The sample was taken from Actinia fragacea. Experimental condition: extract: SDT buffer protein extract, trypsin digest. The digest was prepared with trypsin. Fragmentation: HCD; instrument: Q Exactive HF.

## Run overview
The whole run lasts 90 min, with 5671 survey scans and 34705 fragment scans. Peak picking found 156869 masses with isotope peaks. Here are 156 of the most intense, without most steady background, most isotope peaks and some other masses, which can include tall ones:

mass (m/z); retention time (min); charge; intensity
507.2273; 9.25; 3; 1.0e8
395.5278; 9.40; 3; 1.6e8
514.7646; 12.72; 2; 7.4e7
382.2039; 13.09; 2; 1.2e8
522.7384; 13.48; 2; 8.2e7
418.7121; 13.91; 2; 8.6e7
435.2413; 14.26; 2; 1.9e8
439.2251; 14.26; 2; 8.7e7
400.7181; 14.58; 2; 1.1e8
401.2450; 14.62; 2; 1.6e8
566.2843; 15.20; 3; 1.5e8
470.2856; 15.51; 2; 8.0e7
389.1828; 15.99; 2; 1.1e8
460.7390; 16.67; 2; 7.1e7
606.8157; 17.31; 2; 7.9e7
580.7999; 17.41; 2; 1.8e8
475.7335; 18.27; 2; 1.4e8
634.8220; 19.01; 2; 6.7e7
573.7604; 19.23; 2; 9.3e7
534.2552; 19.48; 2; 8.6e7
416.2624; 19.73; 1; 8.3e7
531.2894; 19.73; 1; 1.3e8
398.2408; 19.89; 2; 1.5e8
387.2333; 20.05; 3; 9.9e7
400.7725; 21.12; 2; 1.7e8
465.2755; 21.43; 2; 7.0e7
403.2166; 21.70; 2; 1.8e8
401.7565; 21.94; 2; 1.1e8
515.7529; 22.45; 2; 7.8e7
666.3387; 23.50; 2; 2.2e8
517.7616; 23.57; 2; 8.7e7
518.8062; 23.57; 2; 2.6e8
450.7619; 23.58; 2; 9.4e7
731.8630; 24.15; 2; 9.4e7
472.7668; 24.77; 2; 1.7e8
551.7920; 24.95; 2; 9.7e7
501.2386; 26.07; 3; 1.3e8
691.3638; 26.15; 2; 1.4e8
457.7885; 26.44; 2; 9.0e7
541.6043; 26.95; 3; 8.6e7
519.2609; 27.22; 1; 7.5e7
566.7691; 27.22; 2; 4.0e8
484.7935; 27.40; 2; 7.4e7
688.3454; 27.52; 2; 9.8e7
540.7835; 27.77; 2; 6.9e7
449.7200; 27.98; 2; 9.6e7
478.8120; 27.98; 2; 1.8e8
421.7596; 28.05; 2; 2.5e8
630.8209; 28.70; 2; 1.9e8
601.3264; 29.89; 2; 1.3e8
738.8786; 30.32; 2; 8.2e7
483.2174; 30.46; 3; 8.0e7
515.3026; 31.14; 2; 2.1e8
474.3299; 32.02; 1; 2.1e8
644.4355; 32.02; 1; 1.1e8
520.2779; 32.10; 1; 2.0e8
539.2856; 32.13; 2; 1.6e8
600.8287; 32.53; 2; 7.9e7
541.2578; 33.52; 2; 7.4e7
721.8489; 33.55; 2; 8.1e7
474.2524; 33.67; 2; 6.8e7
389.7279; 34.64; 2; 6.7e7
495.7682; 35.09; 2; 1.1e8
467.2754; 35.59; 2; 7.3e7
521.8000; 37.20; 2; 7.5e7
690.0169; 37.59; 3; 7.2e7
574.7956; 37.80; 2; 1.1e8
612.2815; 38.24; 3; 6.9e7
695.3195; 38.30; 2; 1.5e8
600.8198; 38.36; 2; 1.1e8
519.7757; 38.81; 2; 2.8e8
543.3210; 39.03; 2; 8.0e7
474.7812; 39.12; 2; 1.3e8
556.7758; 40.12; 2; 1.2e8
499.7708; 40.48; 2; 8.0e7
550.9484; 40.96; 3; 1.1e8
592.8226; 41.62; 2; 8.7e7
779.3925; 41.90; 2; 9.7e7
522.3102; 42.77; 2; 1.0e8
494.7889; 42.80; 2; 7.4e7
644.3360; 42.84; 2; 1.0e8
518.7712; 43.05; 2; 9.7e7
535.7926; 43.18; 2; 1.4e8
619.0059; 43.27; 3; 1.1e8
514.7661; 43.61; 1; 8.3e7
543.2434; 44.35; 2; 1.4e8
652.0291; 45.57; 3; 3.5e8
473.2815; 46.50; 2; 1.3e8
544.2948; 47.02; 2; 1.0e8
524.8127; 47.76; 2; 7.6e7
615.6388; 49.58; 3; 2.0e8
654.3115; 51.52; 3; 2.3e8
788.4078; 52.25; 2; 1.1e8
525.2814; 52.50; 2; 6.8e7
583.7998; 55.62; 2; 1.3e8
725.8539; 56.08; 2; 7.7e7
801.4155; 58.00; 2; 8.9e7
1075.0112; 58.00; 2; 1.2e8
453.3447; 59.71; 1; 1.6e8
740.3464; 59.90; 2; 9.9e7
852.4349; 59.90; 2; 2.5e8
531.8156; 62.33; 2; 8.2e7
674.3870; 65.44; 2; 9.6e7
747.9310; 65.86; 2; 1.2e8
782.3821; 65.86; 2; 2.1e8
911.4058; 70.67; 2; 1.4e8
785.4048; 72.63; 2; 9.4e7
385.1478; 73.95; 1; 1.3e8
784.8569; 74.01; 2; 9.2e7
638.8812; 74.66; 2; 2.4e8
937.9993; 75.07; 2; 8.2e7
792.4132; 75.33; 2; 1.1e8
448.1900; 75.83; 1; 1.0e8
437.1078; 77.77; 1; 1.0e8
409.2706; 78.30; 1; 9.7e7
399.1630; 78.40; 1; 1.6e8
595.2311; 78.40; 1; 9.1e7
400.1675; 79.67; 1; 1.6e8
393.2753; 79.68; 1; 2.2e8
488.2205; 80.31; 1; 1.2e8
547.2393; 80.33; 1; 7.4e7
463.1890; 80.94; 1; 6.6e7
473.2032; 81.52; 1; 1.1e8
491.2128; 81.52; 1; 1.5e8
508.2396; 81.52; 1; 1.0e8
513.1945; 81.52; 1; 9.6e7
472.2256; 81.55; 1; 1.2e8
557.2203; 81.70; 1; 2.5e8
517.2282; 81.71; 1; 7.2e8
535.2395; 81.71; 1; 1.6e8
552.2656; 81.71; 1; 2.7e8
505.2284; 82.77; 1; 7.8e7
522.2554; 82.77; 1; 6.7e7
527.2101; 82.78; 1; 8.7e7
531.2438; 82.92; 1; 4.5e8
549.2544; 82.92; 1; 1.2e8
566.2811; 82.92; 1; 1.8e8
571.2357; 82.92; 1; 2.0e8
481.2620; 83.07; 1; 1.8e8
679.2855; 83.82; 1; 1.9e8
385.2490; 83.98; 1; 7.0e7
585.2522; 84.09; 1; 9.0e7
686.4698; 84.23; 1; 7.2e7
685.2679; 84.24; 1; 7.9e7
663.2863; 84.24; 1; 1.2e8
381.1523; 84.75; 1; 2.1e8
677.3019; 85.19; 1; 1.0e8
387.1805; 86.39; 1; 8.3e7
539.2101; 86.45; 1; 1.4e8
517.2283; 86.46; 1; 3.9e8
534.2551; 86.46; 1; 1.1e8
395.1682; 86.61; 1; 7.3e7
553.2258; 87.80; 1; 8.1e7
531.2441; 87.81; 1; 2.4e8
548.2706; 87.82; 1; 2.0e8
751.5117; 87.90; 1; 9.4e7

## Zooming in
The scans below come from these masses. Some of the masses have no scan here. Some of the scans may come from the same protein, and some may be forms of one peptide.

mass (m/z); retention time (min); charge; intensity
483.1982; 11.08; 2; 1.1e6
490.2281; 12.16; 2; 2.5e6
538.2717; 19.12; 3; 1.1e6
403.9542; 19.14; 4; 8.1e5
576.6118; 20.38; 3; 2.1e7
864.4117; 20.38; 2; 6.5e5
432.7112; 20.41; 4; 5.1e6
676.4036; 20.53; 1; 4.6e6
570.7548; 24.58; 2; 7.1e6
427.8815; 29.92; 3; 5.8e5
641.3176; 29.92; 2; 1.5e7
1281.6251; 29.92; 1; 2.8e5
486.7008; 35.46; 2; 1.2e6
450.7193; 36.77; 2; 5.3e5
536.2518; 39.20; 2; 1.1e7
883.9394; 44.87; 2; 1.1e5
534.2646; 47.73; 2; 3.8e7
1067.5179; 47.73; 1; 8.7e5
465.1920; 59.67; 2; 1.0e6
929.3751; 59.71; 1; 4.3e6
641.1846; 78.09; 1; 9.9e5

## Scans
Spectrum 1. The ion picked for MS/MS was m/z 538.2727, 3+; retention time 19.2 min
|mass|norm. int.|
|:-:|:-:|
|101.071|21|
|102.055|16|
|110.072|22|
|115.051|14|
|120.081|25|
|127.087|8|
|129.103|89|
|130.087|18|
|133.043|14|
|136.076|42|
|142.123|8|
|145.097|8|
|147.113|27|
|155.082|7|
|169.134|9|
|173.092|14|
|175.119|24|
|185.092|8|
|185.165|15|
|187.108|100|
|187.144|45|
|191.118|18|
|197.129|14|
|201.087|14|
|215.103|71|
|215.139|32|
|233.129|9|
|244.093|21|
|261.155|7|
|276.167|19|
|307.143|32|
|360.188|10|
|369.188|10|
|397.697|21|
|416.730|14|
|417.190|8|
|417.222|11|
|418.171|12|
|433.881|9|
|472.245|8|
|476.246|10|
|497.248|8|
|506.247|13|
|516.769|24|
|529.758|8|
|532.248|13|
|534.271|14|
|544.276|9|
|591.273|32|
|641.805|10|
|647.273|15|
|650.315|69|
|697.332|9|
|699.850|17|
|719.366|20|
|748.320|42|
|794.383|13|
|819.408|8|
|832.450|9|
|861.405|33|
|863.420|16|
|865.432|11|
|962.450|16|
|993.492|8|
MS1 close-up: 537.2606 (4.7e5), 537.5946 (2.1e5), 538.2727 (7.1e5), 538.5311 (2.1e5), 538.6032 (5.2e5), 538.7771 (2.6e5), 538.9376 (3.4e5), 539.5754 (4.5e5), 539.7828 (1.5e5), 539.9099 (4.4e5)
Explained peaks:
| m/z | ion |
|---|---|
| 147.113 | y1 +K |
| 307.143 | y2 +C[+57.0215] |
| 534.271 | y4 +VQ |
| 697.332 | y5 +Y |
| 794.383 | y6 +P |
| 397.697 | y6^2 |
| 544.276 | y8^2 +RH |
| 650.315 | y10^2 +PD |
| 433.881 | y10^3 |
| 699.850 | y11^2 +V |
| 215.103 | b2 +DV |
| 819.408 | b7 |
| 129.103 | y1-18 |
| 130.087 | y1-17 |
| 417.190 | y3-18 |
| 418.171 | y3-17 |
| 641.805 | y10-17^2 |
| 187.108 | a2 |
| 369.188 | PDR internal |
| 497.248 | HPYV internal |
| 506.247 | PDRH internal |
| 101.071 | Q immonium |
| 110.072 | H immonium |
| 133.043 | C(cam) immonium |
| 136.076 | Y immonium |
Candidate: DVVPDRHPYVQC[+57.0215]K (99%)
Source protein: Uncharacterized protein LOC116303925 (LOC116303925, A0A6P8IT01, Actinia tenebrosa)

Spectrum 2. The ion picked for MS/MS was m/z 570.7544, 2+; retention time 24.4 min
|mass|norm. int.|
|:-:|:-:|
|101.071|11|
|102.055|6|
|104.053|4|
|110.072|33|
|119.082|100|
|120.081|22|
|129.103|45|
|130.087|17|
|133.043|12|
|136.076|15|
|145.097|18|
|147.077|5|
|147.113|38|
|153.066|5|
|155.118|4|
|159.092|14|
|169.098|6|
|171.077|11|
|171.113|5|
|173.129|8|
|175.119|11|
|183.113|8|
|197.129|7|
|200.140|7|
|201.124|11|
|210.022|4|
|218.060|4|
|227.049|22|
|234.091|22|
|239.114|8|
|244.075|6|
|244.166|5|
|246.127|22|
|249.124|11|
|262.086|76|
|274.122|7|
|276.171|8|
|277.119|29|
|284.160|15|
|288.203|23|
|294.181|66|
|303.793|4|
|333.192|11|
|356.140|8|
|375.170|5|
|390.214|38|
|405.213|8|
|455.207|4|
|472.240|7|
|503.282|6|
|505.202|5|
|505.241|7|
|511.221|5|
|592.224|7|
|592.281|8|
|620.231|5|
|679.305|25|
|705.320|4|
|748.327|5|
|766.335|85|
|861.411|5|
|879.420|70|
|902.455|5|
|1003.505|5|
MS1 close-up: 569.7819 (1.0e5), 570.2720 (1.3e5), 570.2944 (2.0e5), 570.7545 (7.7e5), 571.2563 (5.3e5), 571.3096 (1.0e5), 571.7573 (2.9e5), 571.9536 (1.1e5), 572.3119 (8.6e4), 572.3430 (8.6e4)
Explained peaks:
| m/z | ion |
|---|---|
| 147.113 | y1 +K |
| 333.192 | y2 +W |
| 390.214 | y3 +G |
| 505.241 | y4 +D |
| 679.305 | y6 +SS |
| 766.335 | y7 +S |
| 879.420 | y8 +L |
| 262.086 | b2 +TC[+57.0215] |
| 375.170 | b3 +L |
| 129.103 | y1-18 |
| 130.087 | y1-17 |
| 748.327 | y7-18 |
| 861.411 | y8-18 |
| 511.221 | y9-18^2 |
| 244.075 | b2-18 |
| 234.091 | a2 |
| 173.129 | LS-28 internal |
| 183.113 | LS-18 internal |
| 201.124 | LS internal |
| 246.127 | C[+57.0215]L-28 internal |
| 274.122 | C[+57.0215]L internal |
| 133.043 | C(cam) immonium |
| 159.092 | W immonium |
Candidate: TC[+57.0215]LSSSDGWK (99%)
Source protein: Uncharacterized protein LOC116303925 (LOC116303925, A0A6P8IT01, Actinia tenebrosa)

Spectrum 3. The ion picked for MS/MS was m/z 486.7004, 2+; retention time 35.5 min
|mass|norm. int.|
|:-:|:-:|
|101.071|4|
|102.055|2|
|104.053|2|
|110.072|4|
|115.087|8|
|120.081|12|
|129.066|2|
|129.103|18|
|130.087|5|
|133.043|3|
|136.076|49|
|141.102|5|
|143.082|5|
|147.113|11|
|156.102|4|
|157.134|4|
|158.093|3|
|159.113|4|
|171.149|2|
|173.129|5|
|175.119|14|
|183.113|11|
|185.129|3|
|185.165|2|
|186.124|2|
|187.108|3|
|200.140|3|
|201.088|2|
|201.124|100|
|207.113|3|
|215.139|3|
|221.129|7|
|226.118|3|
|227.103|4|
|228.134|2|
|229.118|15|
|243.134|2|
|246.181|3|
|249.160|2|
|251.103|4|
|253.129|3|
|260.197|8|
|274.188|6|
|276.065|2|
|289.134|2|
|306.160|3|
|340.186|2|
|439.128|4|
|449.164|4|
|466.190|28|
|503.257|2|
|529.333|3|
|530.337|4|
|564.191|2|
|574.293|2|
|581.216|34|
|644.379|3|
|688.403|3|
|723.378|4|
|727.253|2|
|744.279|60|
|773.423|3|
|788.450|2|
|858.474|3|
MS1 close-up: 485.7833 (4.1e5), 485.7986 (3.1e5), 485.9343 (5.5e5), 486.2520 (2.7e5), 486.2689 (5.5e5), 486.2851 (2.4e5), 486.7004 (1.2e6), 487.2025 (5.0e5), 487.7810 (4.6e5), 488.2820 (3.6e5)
Explained peaks:
| m/z | ion |
|---|---|
| 175.119 | y1 +R |
| 306.160 | y2 +M |
| 466.190 | y3 +C[+57.0215] |
| 581.216 | y4 +D |
| 744.279 | y5 +Y |
| 229.118 | b2 +DL |
| 158.093 | y1-17 |
| 289.134 | y2-17 |
| 449.164 | y3-17 |
| 564.191 | y4-17 |
| 727.253 | y5-17 |
| 201.124 | a2 |
| 276.065 | DC[+57.0215] internal |
| 439.128 | YDC[+57.0215] internal |
| 104.053 | M immonium |
| 133.043 | C(cam) immonium |
| 136.076 | Y immonium |
Candidate: DLYDC[+57.0215]MR (99%)
Source protein: Uncharacterized protein LOC116303925 (LOC116303925, A0A6P8IT01, Actinia tenebrosa)

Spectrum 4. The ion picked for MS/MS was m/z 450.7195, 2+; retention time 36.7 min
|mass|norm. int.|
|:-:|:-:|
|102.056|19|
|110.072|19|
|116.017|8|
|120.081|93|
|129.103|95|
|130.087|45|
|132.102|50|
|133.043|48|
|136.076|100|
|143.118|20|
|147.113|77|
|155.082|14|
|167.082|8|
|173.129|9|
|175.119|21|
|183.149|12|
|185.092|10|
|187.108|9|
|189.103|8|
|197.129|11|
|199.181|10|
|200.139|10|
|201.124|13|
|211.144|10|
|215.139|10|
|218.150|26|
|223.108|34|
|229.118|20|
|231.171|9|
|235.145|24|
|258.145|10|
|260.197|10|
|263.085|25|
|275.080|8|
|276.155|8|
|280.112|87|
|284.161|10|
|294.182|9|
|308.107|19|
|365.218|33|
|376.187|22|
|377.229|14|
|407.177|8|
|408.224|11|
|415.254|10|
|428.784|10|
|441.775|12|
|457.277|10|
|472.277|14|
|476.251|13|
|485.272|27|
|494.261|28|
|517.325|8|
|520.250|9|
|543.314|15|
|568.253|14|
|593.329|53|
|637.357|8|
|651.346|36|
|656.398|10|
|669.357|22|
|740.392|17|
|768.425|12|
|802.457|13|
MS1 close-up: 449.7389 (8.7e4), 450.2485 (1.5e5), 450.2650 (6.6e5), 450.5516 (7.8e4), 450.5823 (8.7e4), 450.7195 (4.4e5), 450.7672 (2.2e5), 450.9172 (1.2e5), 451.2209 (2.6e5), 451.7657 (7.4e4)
Explained peaks:
| m/z | ion |
|---|---|
| 147.113 | y1 +K |
| 218.150 | y2 +A |
| 365.218 | y3 +F |
| 494.261 | y4 +E |
| 593.329 | y5 +V |
| 740.392 | y6 +F |
| 308.107 | b2 +C[+57.0215]F |
| 407.177 | b3 +V |
| 129.103 | y1-18 |
| 130.087 | y1-17 |
| 200.139 | y2-18 |
| 201.124 | y2-17 |
| 476.251 | y4-18 |
| 133.043 | a1 |
| 280.112 | a2 |
| 376.187 | FVE internal |
| 102.056 | E immonium |
| 120.081 | F immonium |
Candidate: C[+57.0215]FVEFAK (99%)
Source protein: Uncharacterized protein LOC116303925 (LOC116303925, A0A6P8IT01, Actinia tenebrosa)

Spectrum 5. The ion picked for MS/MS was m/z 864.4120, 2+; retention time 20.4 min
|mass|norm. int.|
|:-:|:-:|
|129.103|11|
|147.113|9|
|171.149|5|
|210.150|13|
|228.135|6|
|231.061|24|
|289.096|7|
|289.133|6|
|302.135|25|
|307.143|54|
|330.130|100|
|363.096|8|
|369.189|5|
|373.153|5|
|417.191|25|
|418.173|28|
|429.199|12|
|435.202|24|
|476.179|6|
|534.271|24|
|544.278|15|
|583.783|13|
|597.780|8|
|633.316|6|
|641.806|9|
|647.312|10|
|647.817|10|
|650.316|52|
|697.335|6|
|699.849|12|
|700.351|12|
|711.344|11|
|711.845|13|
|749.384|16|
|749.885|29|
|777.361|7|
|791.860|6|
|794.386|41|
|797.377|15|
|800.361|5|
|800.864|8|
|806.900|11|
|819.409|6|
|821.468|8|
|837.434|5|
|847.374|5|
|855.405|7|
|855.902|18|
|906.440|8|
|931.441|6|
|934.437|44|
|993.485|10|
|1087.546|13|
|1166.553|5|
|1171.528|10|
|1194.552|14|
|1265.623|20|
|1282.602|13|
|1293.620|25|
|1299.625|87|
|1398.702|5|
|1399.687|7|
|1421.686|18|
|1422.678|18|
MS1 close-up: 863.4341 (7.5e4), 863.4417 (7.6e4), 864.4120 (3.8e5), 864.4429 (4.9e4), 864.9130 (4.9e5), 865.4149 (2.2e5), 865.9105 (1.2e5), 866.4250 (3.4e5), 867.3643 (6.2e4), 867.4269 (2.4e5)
Compared with scan 1, the neutral mass is about 115.01 Da heavier. Shared peaks include scan 1's y1, y2, y4, y5, y6, y8^2, y10^2 and y11^2. Shifted by that mass: that scan's b7 to 934.437 (b8 here).
Explained peaks:
| m/z | ion |
|---|---|
| 147.113 | y1 +K |
| 307.143 | y2 +C[+57.0215] |
| 435.202 | y3 +Q |
| 534.271 | y4 +V |
| 697.335 | y5 +Y |
| 794.386 | y6 +P |
| 931.441 | y7 +H |
| 1087.546 | y8 +R |
| 544.278 | y8^2 |
| 1299.625 | y10 +PD |
| 650.316 | y10^2 |
| 1398.702 | y11 +V |
| 699.849 | y11^2 |
| 749.384 | y12^2 +V |
| 806.900 | y13^2 +D |
| 231.061 | b2 +DD |
| 330.130 | b3 +V |
| 429.199 | b4 +V |
| 797.377 | b7 +PDR |
| 934.437 | b8 +H |
| 1194.552 | b10 +PY |
| 597.780 | b10^2 |
| 1293.620 | b11 +V |
| 647.312 | b11^2 |
| 1421.686 | b12 +Q |
| 711.344 | b12^2 |
| 129.103 | y1-18 |
| 289.133 | y2-18 |
| 417.191 | y3-18 |
| 418.173 | y3-17 |
| 777.361 | y6-17 |
| 1282.602 | y10-17 |
| 641.806 | y10-17^2 |
| 302.135 | a3 |
| 906.440 | a8 |
| 1166.553 | a10 |
| 1265.623 | a11 |
| 855.405 | parent-18^2 |
| 855.902 | parent-17^2 |
| 228.135 | VQ internal |
| 289.096 | QC[+57.0215] internal |
| 369.189 | PDR internal |
| 647.817 | b11^2+i |
| 700.351 | y11^2+i |
| 711.845 | b12^2+i |
| 1422.678 | b12+i |
Candidate: DDVVPDRHPYVQC[+57.0215]K (99%)
Source protein: Uncharacterized protein LOC116303925 (LOC116303925, A0A6P8IT01, Actinia tenebrosa)

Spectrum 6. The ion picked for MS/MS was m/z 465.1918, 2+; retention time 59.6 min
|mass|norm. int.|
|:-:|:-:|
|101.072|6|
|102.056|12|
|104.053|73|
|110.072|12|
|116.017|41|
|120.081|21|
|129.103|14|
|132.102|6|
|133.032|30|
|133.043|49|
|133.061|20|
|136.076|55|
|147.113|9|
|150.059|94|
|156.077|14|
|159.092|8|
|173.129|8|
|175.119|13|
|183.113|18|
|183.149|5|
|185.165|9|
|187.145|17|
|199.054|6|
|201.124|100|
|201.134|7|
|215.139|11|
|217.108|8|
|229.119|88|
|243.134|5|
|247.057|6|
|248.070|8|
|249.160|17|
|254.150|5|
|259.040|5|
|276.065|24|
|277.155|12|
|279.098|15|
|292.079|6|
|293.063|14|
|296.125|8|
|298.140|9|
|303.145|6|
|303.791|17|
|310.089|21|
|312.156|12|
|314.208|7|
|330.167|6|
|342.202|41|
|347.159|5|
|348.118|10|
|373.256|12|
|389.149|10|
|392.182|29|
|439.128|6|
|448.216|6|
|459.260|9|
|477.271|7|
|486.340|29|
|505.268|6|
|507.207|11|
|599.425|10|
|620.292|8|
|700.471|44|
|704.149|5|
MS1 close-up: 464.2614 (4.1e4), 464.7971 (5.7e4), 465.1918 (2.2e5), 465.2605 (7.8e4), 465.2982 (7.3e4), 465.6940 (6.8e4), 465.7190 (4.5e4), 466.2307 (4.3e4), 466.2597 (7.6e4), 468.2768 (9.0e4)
Explained peaks:
| m/z | ion |
|---|---|
| 150.059 | y1 +M |
| 310.089 | y2 +C[+57.0215] |
| 229.119 | b2 +ID |
| 342.202 | b3 +L |
| 505.268 | b4 +Y |
| 620.292 | b5 +D |
| 292.079 | y2-18 |
| 201.124 | a2 |
| 314.208 | a3 |
| 477.271 | a4 |
| 248.070 | DC[+57.0215]-28 internal |
| 249.160 | LY-28 internal |
| 276.065 | DC[+57.0215] internal |
| 277.155 | LY internal |
| 279.098 | YD internal |
| 392.182 | DLY internal |
| 439.128 | YDC[+57.0215] internal |
| 507.207 | DLYD internal |
| 104.053 | M immonium |
| 133.043 | C(cam) immonium |
| 136.076 | Y immonium |
Candidate: IDLYDC[+57.0215]M (95%)
Source protein: Uncharacterized protein LOC116303925 (LOC116303925, A0A6P8IT01, Actinia tenebrosa)

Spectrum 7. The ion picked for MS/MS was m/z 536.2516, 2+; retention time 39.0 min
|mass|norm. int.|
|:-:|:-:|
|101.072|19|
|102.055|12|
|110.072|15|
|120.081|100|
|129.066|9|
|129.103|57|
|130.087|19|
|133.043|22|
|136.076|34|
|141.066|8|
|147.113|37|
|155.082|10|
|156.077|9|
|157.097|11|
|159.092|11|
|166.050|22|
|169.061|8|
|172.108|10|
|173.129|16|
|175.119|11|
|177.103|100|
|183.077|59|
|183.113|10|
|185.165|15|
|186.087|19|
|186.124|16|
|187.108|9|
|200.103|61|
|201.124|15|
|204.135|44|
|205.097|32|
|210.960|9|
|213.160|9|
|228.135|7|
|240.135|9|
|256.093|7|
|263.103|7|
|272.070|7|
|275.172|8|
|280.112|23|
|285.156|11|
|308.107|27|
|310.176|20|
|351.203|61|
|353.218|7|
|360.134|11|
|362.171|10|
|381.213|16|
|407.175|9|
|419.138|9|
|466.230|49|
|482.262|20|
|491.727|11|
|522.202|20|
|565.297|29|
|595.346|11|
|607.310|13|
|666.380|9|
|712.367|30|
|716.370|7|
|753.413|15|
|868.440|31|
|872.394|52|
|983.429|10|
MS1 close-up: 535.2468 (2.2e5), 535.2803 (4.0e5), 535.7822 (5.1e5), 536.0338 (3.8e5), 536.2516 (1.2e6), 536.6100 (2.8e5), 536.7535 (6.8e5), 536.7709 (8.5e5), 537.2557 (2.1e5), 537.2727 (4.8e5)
Explained peaks:
| m/z | ion |
|---|---|
| 147.113 | y1 +K |
| 204.135 | y2 +G |
| 351.203 | y3 +F |
| 466.230 | y4 +D |
| 565.297 | y5 +V |
| 712.367 | y6 +F |
| 872.394 | y7 +C[+57.0215] |
| 200.103 | b2 +AQ |
| 360.134 | b3 +C[+57.0215] |
| 129.103 | y1-18 |
| 130.087 | y1-17 |
| 186.124 | y2-18 |
| 187.108 | y2-17 |
| 983.429 | y8-17 |
| 491.727 | y8-18^2 |
| 183.077 | b2-17 |
| 172.108 | a2 |
| 177.103 | FG-28 internal |
| 205.097 | FG internal |
| 263.103 | DF internal |
| 280.112 | C[+57.0215]F-28 internal |
| 308.107 | C[+57.0215]F internal |
| 362.171 | FVD internal |
| 407.175 | C[+57.0215]FV internal |
| 522.202 | C[+57.0215]FVD internal |
| 101.072 | Q immonium |
| 120.081 | F immonium |
| 133.043 | C(cam) immonium |
Candidate: AQC[+57.0215]FVDFGK (99%)
Source protein: Uncharacterized protein LOC116303925 (LOC116303925, A0A6P8IT01, Actinia tenebrosa)

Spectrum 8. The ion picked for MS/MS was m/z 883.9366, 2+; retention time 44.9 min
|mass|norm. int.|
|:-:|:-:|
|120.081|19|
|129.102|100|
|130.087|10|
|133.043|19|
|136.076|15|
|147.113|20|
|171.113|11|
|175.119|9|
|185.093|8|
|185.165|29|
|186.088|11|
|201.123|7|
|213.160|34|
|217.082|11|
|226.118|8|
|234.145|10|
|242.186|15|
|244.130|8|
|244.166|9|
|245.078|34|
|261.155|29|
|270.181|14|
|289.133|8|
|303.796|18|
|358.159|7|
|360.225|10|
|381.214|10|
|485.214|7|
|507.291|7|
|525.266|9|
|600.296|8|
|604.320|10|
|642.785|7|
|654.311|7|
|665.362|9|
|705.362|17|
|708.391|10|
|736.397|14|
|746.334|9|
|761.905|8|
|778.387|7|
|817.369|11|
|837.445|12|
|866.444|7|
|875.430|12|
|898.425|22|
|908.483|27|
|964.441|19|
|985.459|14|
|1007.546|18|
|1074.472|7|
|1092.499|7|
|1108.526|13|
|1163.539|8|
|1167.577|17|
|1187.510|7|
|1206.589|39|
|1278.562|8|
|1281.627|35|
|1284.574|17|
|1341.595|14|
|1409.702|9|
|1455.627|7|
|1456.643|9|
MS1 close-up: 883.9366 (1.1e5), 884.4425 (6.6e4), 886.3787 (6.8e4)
Explained peaks:
| m/z | ion |
|---|---|
| 147.113 | y1 +K |
| 261.155 | y2 +N |
| 360.225 | y3 +V |
| 507.291 | y4 +F |
| 665.362 | y6 +TG |
| 736.397 | y7 +A |
| 837.445 | y8 +T |
| 908.483 | y9 +A |
| 1007.546 | y10 +V |
| 1167.577 | y11 +C[+57.0215] |
| 1281.627 | y12 +N |
| 1409.702 | y13 +K |
| 705.362 | y13^2 |
| 761.905 | y14^2 +L |
| 245.078 | b2 +DE |
| 358.159 | b3 +L |
| 600.296 | b5 +KN |
| 129.102 | y1-18 |
| 130.087 | y1-17 |
| 244.130 | y2-17 |
| 217.082 | a2 |
| 875.430 | parent-17^2 |
| 120.081 | F immonium |
| 133.043 | C(cam) immonium |
Candidate: DELKNC[+57.0215]VATATGFVNK (90%)
Source protein: Uncharacterized protein LOC116303925 (LOC116303925, A0A6P8IT01, Actinia tenebrosa)

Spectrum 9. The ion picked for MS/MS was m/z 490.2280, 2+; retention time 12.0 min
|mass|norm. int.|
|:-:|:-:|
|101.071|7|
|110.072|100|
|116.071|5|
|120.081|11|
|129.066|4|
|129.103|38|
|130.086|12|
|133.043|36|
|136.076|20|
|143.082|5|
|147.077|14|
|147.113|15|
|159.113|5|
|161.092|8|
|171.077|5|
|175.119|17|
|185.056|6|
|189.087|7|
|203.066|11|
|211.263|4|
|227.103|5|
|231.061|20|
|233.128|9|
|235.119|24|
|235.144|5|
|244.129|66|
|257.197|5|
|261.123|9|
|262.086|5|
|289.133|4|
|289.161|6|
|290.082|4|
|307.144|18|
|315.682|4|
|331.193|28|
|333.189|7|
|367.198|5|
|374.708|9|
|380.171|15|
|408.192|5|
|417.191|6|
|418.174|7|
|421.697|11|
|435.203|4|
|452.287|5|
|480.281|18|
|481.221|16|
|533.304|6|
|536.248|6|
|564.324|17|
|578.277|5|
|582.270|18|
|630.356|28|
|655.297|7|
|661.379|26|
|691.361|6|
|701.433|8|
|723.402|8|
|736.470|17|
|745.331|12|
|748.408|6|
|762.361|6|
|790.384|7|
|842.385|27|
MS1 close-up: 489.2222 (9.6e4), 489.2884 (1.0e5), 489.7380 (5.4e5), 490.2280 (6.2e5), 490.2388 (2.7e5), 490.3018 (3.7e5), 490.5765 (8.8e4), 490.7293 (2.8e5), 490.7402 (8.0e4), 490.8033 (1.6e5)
Explained peaks:
| m/z | ion |
|---|---|
| 147.113 | y1 +K |
| 307.144 | y2 +C[+57.0215] |
| 435.203 | y3 +Q |
| 582.270 | y4 +F |
| 745.331 | y5 +Y |
| 842.385 | y6 +P |
| 421.697 | y6^2 |
| 235.119 | b2 +HP |
| 129.103 | y1-18 |
| 130.086 | y1-17 |
| 289.133 | y2-18 |
| 417.191 | y3-18 |
| 418.174 | y3-17 |
| 380.171 | b3-18 |
| 655.297 | b5-18 |
| 481.221 | parent-18^2 |
| 408.192 | PYF internal |
| 536.248 | PYFQ internal |
| 101.071 | Q immonium |
| 110.072 | H immonium |
| 120.081 | F immonium |
| 133.043 | C(cam) immonium |
| 136.076 | Y immonium |
Candidate: HPYFQC[+57.0215]K (99%)
Source protein: Uncharacterized protein LOC116303925 (LOC116303925, A0A6P8IT01, Actinia tenebrosa)

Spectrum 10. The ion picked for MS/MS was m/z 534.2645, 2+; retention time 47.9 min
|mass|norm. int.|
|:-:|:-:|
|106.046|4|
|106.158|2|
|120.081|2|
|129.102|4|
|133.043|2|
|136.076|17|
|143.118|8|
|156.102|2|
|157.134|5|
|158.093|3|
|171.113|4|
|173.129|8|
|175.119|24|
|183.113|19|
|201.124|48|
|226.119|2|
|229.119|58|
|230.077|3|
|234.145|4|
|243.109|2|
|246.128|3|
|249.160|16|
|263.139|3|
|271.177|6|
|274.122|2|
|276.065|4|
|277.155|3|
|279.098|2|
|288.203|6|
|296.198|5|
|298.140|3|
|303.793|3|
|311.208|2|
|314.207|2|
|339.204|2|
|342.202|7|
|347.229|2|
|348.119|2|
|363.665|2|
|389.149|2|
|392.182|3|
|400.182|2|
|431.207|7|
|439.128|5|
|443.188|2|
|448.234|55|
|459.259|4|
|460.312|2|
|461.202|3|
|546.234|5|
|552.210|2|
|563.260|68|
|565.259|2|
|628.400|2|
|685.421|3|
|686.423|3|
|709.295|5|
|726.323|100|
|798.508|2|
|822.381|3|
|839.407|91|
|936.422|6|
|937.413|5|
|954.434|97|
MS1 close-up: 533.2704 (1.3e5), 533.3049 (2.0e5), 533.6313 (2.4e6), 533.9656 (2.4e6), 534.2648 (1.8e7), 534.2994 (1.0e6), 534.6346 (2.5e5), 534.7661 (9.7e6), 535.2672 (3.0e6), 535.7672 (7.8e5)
Explained peaks:
| m/z | ion |
|---|---|
| 175.119 | y1 +R |
| 288.203 | y2 +I |
| 448.234 | y3 +C[+57.0215] |
| 563.260 | y4 +D |
| 726.323 | y5 +Y |
| 363.665 | y5^2 |
| 839.407 | y6 +L |
| 954.434 | y7 +D |
| 229.119 | b2 +ID |
| 342.202 | b3 +L |
| 158.093 | y1-17 |
| 271.177 | y2-17 |
| 431.207 | y3-17 |
| 546.234 | y4-17 |
| 709.295 | y5-17 |
| 822.381 | y6-17 |
| 936.422 | y7-18 |
| 937.413 | y7-17 |
| 201.124 | a2 |
| 314.207 | a3 |
| 246.128 | C[+57.0215]I-28 internal |
| 249.160 | LY-28 internal |
| 274.122 | C[+57.0215]I internal |
| 276.065 | DC[+57.0215] internal |
| 277.155 | LY internal |
| 279.098 | YD internal |
| 389.149 | DC[+57.0215]I internal |
| 392.182 | DLY internal |
| 439.128 | YDC[+57.0215] internal |
| 552.210 | LYDC[+57.0215] internal |
| 133.043 | C(cam) immonium |
| 136.076 | Y immonium |
Candidate: IDLYDC[+57.0215]IR (90%); alternatively IDLYDC[+57.0215]LR (10%)
Source protein: Uncharacterized protein LOC116303925 (LOC116303925, A0A6P8IT01, Actinia tenebrosa)

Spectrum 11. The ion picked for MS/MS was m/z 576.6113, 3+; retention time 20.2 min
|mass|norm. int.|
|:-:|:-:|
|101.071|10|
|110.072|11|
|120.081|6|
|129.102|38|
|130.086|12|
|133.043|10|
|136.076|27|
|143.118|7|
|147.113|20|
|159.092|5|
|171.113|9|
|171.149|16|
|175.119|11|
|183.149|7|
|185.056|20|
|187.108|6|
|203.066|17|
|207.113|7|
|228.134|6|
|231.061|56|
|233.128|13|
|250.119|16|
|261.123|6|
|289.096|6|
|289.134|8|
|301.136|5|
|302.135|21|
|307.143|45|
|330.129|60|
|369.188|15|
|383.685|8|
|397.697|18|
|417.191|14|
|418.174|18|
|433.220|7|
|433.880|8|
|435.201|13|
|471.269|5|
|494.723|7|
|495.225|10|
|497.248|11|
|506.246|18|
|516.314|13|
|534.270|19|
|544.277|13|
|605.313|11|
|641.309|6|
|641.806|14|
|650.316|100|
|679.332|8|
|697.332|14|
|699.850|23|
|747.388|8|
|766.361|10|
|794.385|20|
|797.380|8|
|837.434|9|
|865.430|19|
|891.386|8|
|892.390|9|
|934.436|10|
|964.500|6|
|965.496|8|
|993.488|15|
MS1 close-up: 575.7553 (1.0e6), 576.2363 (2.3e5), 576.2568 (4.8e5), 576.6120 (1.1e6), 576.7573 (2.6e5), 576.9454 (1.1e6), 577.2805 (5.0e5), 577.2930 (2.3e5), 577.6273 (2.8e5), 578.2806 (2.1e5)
The same neutral mass as scan 5, in a different charge state and at about the same time. Shared peaks include scan 5's y2, y3, y4, y5, y6, y8^2, y10^2 and y11^2.
Explained peaks:
| m/z | ion |
|---|---|
| 147.113 | y1 +K |
| 307.143 | y2 +C[+57.0215] |
| 435.201 | y3 +Q |
| 534.270 | y4 +V |
| 697.332 | y5 +Y |
| 794.385 | y6 +P |
| 397.697 | y6^2 |
| 544.277 | y8^2 +RH |
| 650.316 | y10^2 +PD |
| 699.850 | y11^2 +V |
| 231.061 | b2 +DD |
| 330.129 | b3 +V |
| 797.380 | b7 |
| 934.436 | b8 +H |
| 129.102 | y1-18 |
| 130.086 | y1-17 |
| 289.134 | y2-18 |
| 417.191 | y3-18 |
| 418.174 | y3-17 |
| 641.309 | y10-18^2 |
| 641.806 | y10-17^2 |
| 203.066 | a2 |
| 302.135 | a3 |
| 228.134 | VQ internal |
| 233.128 | PY-28 internal |
| 261.123 | PY internal |
| 289.096 | QC[+57.0215] internal |
| 369.188 | PDR internal |
| 497.248 | HPYV internal |
| 506.246 | PDRH internal |
| 766.361 | PDRHPY internal |
| 101.071 | Q immonium |
| 110.072 | H immonium |
| 133.043 | C(cam) immonium |
| 136.076 | Y immonium |
Candidate: DDVVPDRHPYVQC[+57.0215]K (99%)
Source protein: Uncharacterized protein LOC116303925 (LOC116303925, A0A6P8IT01, Actinia tenebrosa)

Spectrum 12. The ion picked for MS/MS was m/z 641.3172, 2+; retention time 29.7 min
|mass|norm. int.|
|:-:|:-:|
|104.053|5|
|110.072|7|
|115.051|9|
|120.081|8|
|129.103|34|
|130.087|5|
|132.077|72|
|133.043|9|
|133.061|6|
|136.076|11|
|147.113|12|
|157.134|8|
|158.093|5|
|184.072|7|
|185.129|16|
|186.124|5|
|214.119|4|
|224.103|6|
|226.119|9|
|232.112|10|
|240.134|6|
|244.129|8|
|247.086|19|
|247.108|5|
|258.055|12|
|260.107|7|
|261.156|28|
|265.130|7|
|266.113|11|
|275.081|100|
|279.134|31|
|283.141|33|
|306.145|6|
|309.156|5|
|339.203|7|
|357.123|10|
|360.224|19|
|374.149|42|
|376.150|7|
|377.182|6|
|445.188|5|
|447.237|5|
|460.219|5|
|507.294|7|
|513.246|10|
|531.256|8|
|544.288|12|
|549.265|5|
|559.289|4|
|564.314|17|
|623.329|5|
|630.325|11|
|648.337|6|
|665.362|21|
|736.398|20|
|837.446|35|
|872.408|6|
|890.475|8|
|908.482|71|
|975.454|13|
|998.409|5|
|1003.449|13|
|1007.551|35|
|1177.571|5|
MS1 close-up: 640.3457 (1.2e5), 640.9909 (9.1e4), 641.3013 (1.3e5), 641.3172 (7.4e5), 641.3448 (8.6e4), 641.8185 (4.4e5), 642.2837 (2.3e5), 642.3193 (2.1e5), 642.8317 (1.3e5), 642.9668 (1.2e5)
Against scan 8, the neutral mass is about 485.24 Da lighter. Recurring here: scan 8's y2, y3, y4, y6, y7, y8, y9 and y10.
Explained peaks:
| m/z | ion |
|---|---|
| 147.113 | y1 +K |
| 261.156 | y2 +N |
| 360.224 | y3 +V |
| 507.294 | y4 +F |
| 564.314 | y5 +G |
| 665.362 | y6 +T |
| 736.398 | y7 +A |
| 837.446 | y8 +T |
| 908.482 | y9 +A |
| 1007.551 | y10 +V |
| 275.081 | b2 +NC[+57.0215] |
| 374.149 | b3 +V |
| 445.188 | b4 +A |
| 129.103 | y1-18 |
| 130.087 | y1-17 |
| 244.129 | y2-17 |
| 648.337 | y6-17 |
| 890.475 | y9-18 |
| 258.055 | b2-17 |
| 357.123 | b3-17 |
| 247.086 | a2 |
| 186.124 | VN-28 internal |
| 214.119 | VN internal |
| 232.112 | C[+57.0215]V-28 internal |
| 260.107 | C[+57.0215]V internal |
| 306.145 | TGF internal |
| 377.182 | ATGF internal |
| 120.081 | F immonium |
| 133.043 | C(cam) immonium |
Candidate: NC[+57.0215]VATATGFVNK (99%)
Source protein: Uncharacterized protein LOC116303925 (LOC116303925, A0A6P8IT01, Actinia tenebrosa)

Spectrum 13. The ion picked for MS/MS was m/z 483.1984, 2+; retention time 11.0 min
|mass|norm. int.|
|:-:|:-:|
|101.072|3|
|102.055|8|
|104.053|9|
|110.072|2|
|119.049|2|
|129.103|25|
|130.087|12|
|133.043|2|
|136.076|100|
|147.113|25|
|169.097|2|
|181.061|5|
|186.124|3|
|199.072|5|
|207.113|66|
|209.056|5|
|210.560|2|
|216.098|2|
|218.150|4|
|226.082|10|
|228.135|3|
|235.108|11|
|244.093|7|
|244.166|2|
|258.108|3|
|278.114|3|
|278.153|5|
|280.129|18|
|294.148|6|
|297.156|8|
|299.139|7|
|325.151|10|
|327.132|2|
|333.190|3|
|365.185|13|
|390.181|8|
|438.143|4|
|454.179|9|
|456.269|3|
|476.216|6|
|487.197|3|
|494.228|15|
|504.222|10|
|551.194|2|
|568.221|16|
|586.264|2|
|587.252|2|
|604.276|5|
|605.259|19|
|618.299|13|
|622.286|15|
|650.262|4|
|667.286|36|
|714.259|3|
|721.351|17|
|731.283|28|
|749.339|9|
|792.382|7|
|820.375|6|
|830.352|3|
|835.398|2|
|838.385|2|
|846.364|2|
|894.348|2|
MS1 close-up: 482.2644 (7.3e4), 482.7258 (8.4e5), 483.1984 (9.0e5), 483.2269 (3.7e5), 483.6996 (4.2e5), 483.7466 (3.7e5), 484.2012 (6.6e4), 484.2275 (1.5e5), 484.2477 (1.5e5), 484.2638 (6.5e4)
Explained peaks:
| m/z | ion |
|---|---|
| 147.113 | y1 +K |
| 294.148 | y2 +M[+15.9949] |
| 454.179 | y3 +C[+57.0215] |
| 568.221 | y4 +N |
| 731.283 | y5 +Y |
| 894.348 | y6 +Y |
| 235.108 | b2 +AY |
| 129.103 | y1-18 |
| 130.087 | y1-17 |
| 390.181 | y3-64 |
| 504.222 | y4-64 |
| 551.194 | y4-17 |
| 667.286 | y5-64 |
| 714.259 | y5-17 |
| 830.352 | y6-64 |
| 207.113 | a2 |
| 278.114 | YN internal |
| 299.139 | YY-28 internal |
| 327.132 | YY internal |
| 438.143 | YNC[+57.0215] internal |
| 104.053 | M immonium |
| 133.043 | C(cam) immonium |
| 136.076 | Y immonium |
Candidate: AYYNC[+57.0215]M[+15.9949]K (99%)
Source protein: Uncharacterized protein LOC116303925 (LOC116303925, A0A6P8IT01, Actinia tenebrosa)

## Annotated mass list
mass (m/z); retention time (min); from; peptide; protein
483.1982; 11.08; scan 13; AYYNC[+57.0215]M[+15.9949]K; Uncharacterized protein LOC116303925 (A0A6P8IT01)
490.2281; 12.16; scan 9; HPYFQC[+57.0215]K; Uncharacterized protein LOC116303925 (A0A6P8IT01)
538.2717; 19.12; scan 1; DVVPDRHPYVQC[+57.0215]K; Uncharacterized protein LOC116303925 (A0A6P8IT01)
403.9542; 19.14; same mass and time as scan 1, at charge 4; DVVPDRHPYVQC[+57.0215]K; Uncharacterized protein LOC116303925 (A0A6P8IT01)
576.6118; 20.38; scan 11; DDVVPDRHPYVQC[+57.0215]K; Uncharacterized protein LOC116303925 (A0A6P8IT01)
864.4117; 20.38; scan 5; DDVVPDRHPYVQC[+57.0215]K; Uncharacterized protein LOC116303925 (A0A6P8IT01)
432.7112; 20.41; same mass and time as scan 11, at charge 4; DDVVPDRHPYVQC[+57.0215]K; Uncharacterized protein LOC116303925 (A0A6P8IT01)
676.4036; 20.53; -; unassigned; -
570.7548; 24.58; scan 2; TC[+57.0215]LSSSDGWK; Uncharacterized protein LOC116303925 (A0A6P8IT01)
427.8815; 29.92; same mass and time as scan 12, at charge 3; NC[+57.0215]VATATGFVNK; Uncharacterized protein LOC116303925 (A0A6P8IT01)
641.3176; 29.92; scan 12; NC[+57.0215]VATATGFVNK; Uncharacterized protein LOC116303925 (A0A6P8IT01)
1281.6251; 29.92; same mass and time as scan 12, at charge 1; NC[+57.0215]VATATGFVNK; Uncharacterized protein LOC116303925 (A0A6P8IT01)
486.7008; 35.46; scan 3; DLYDC[+57.0215]MR; Uncharacterized protein LOC116303925 (A0A6P8IT01)
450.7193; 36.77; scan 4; C[+57.0215]FVEFAK; Uncharacterized protein LOC116303925 (A0A6P8IT01)
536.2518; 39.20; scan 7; AQC[+57.0215]FVDFGK; Uncharacterized protein LOC116303925 (A0A6P8IT01)
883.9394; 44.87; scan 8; DELKNC[+57.0215]VATATGFVNK; Uncharacterized protein LOC116303925 (A0A6P8IT01)
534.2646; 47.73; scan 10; IDLYDC[+57.0215]IR; Uncharacterized protein LOC116303925 (A0A6P8IT01)
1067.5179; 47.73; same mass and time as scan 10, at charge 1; IDLYDC[+57.0215]IR; Uncharacterized protein LOC116303925 (A0A6P8IT01)
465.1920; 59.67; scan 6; IDLYDC[+57.0215]M; Uncharacterized protein LOC116303925 (A0A6P8IT01)
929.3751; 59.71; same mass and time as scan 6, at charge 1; IDLYDC[+57.0215]M; Uncharacterized protein LOC116303925 (A0A6P8IT01)
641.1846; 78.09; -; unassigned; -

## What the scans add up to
- Scans 1, 2, 3, 4, 5, 6, 7, 8, 9, 10, 11, 12 and 13: 12 peptides of Uncharacterized protein LOC116303925 (LOC116303925, A0A6P8IT01, Actinia tenebrosa). These scans cover residues 45-52, 64-70, 85-100, 103-109, 125-146, 234-240, 285-294 and 297-305 of its 313 residues.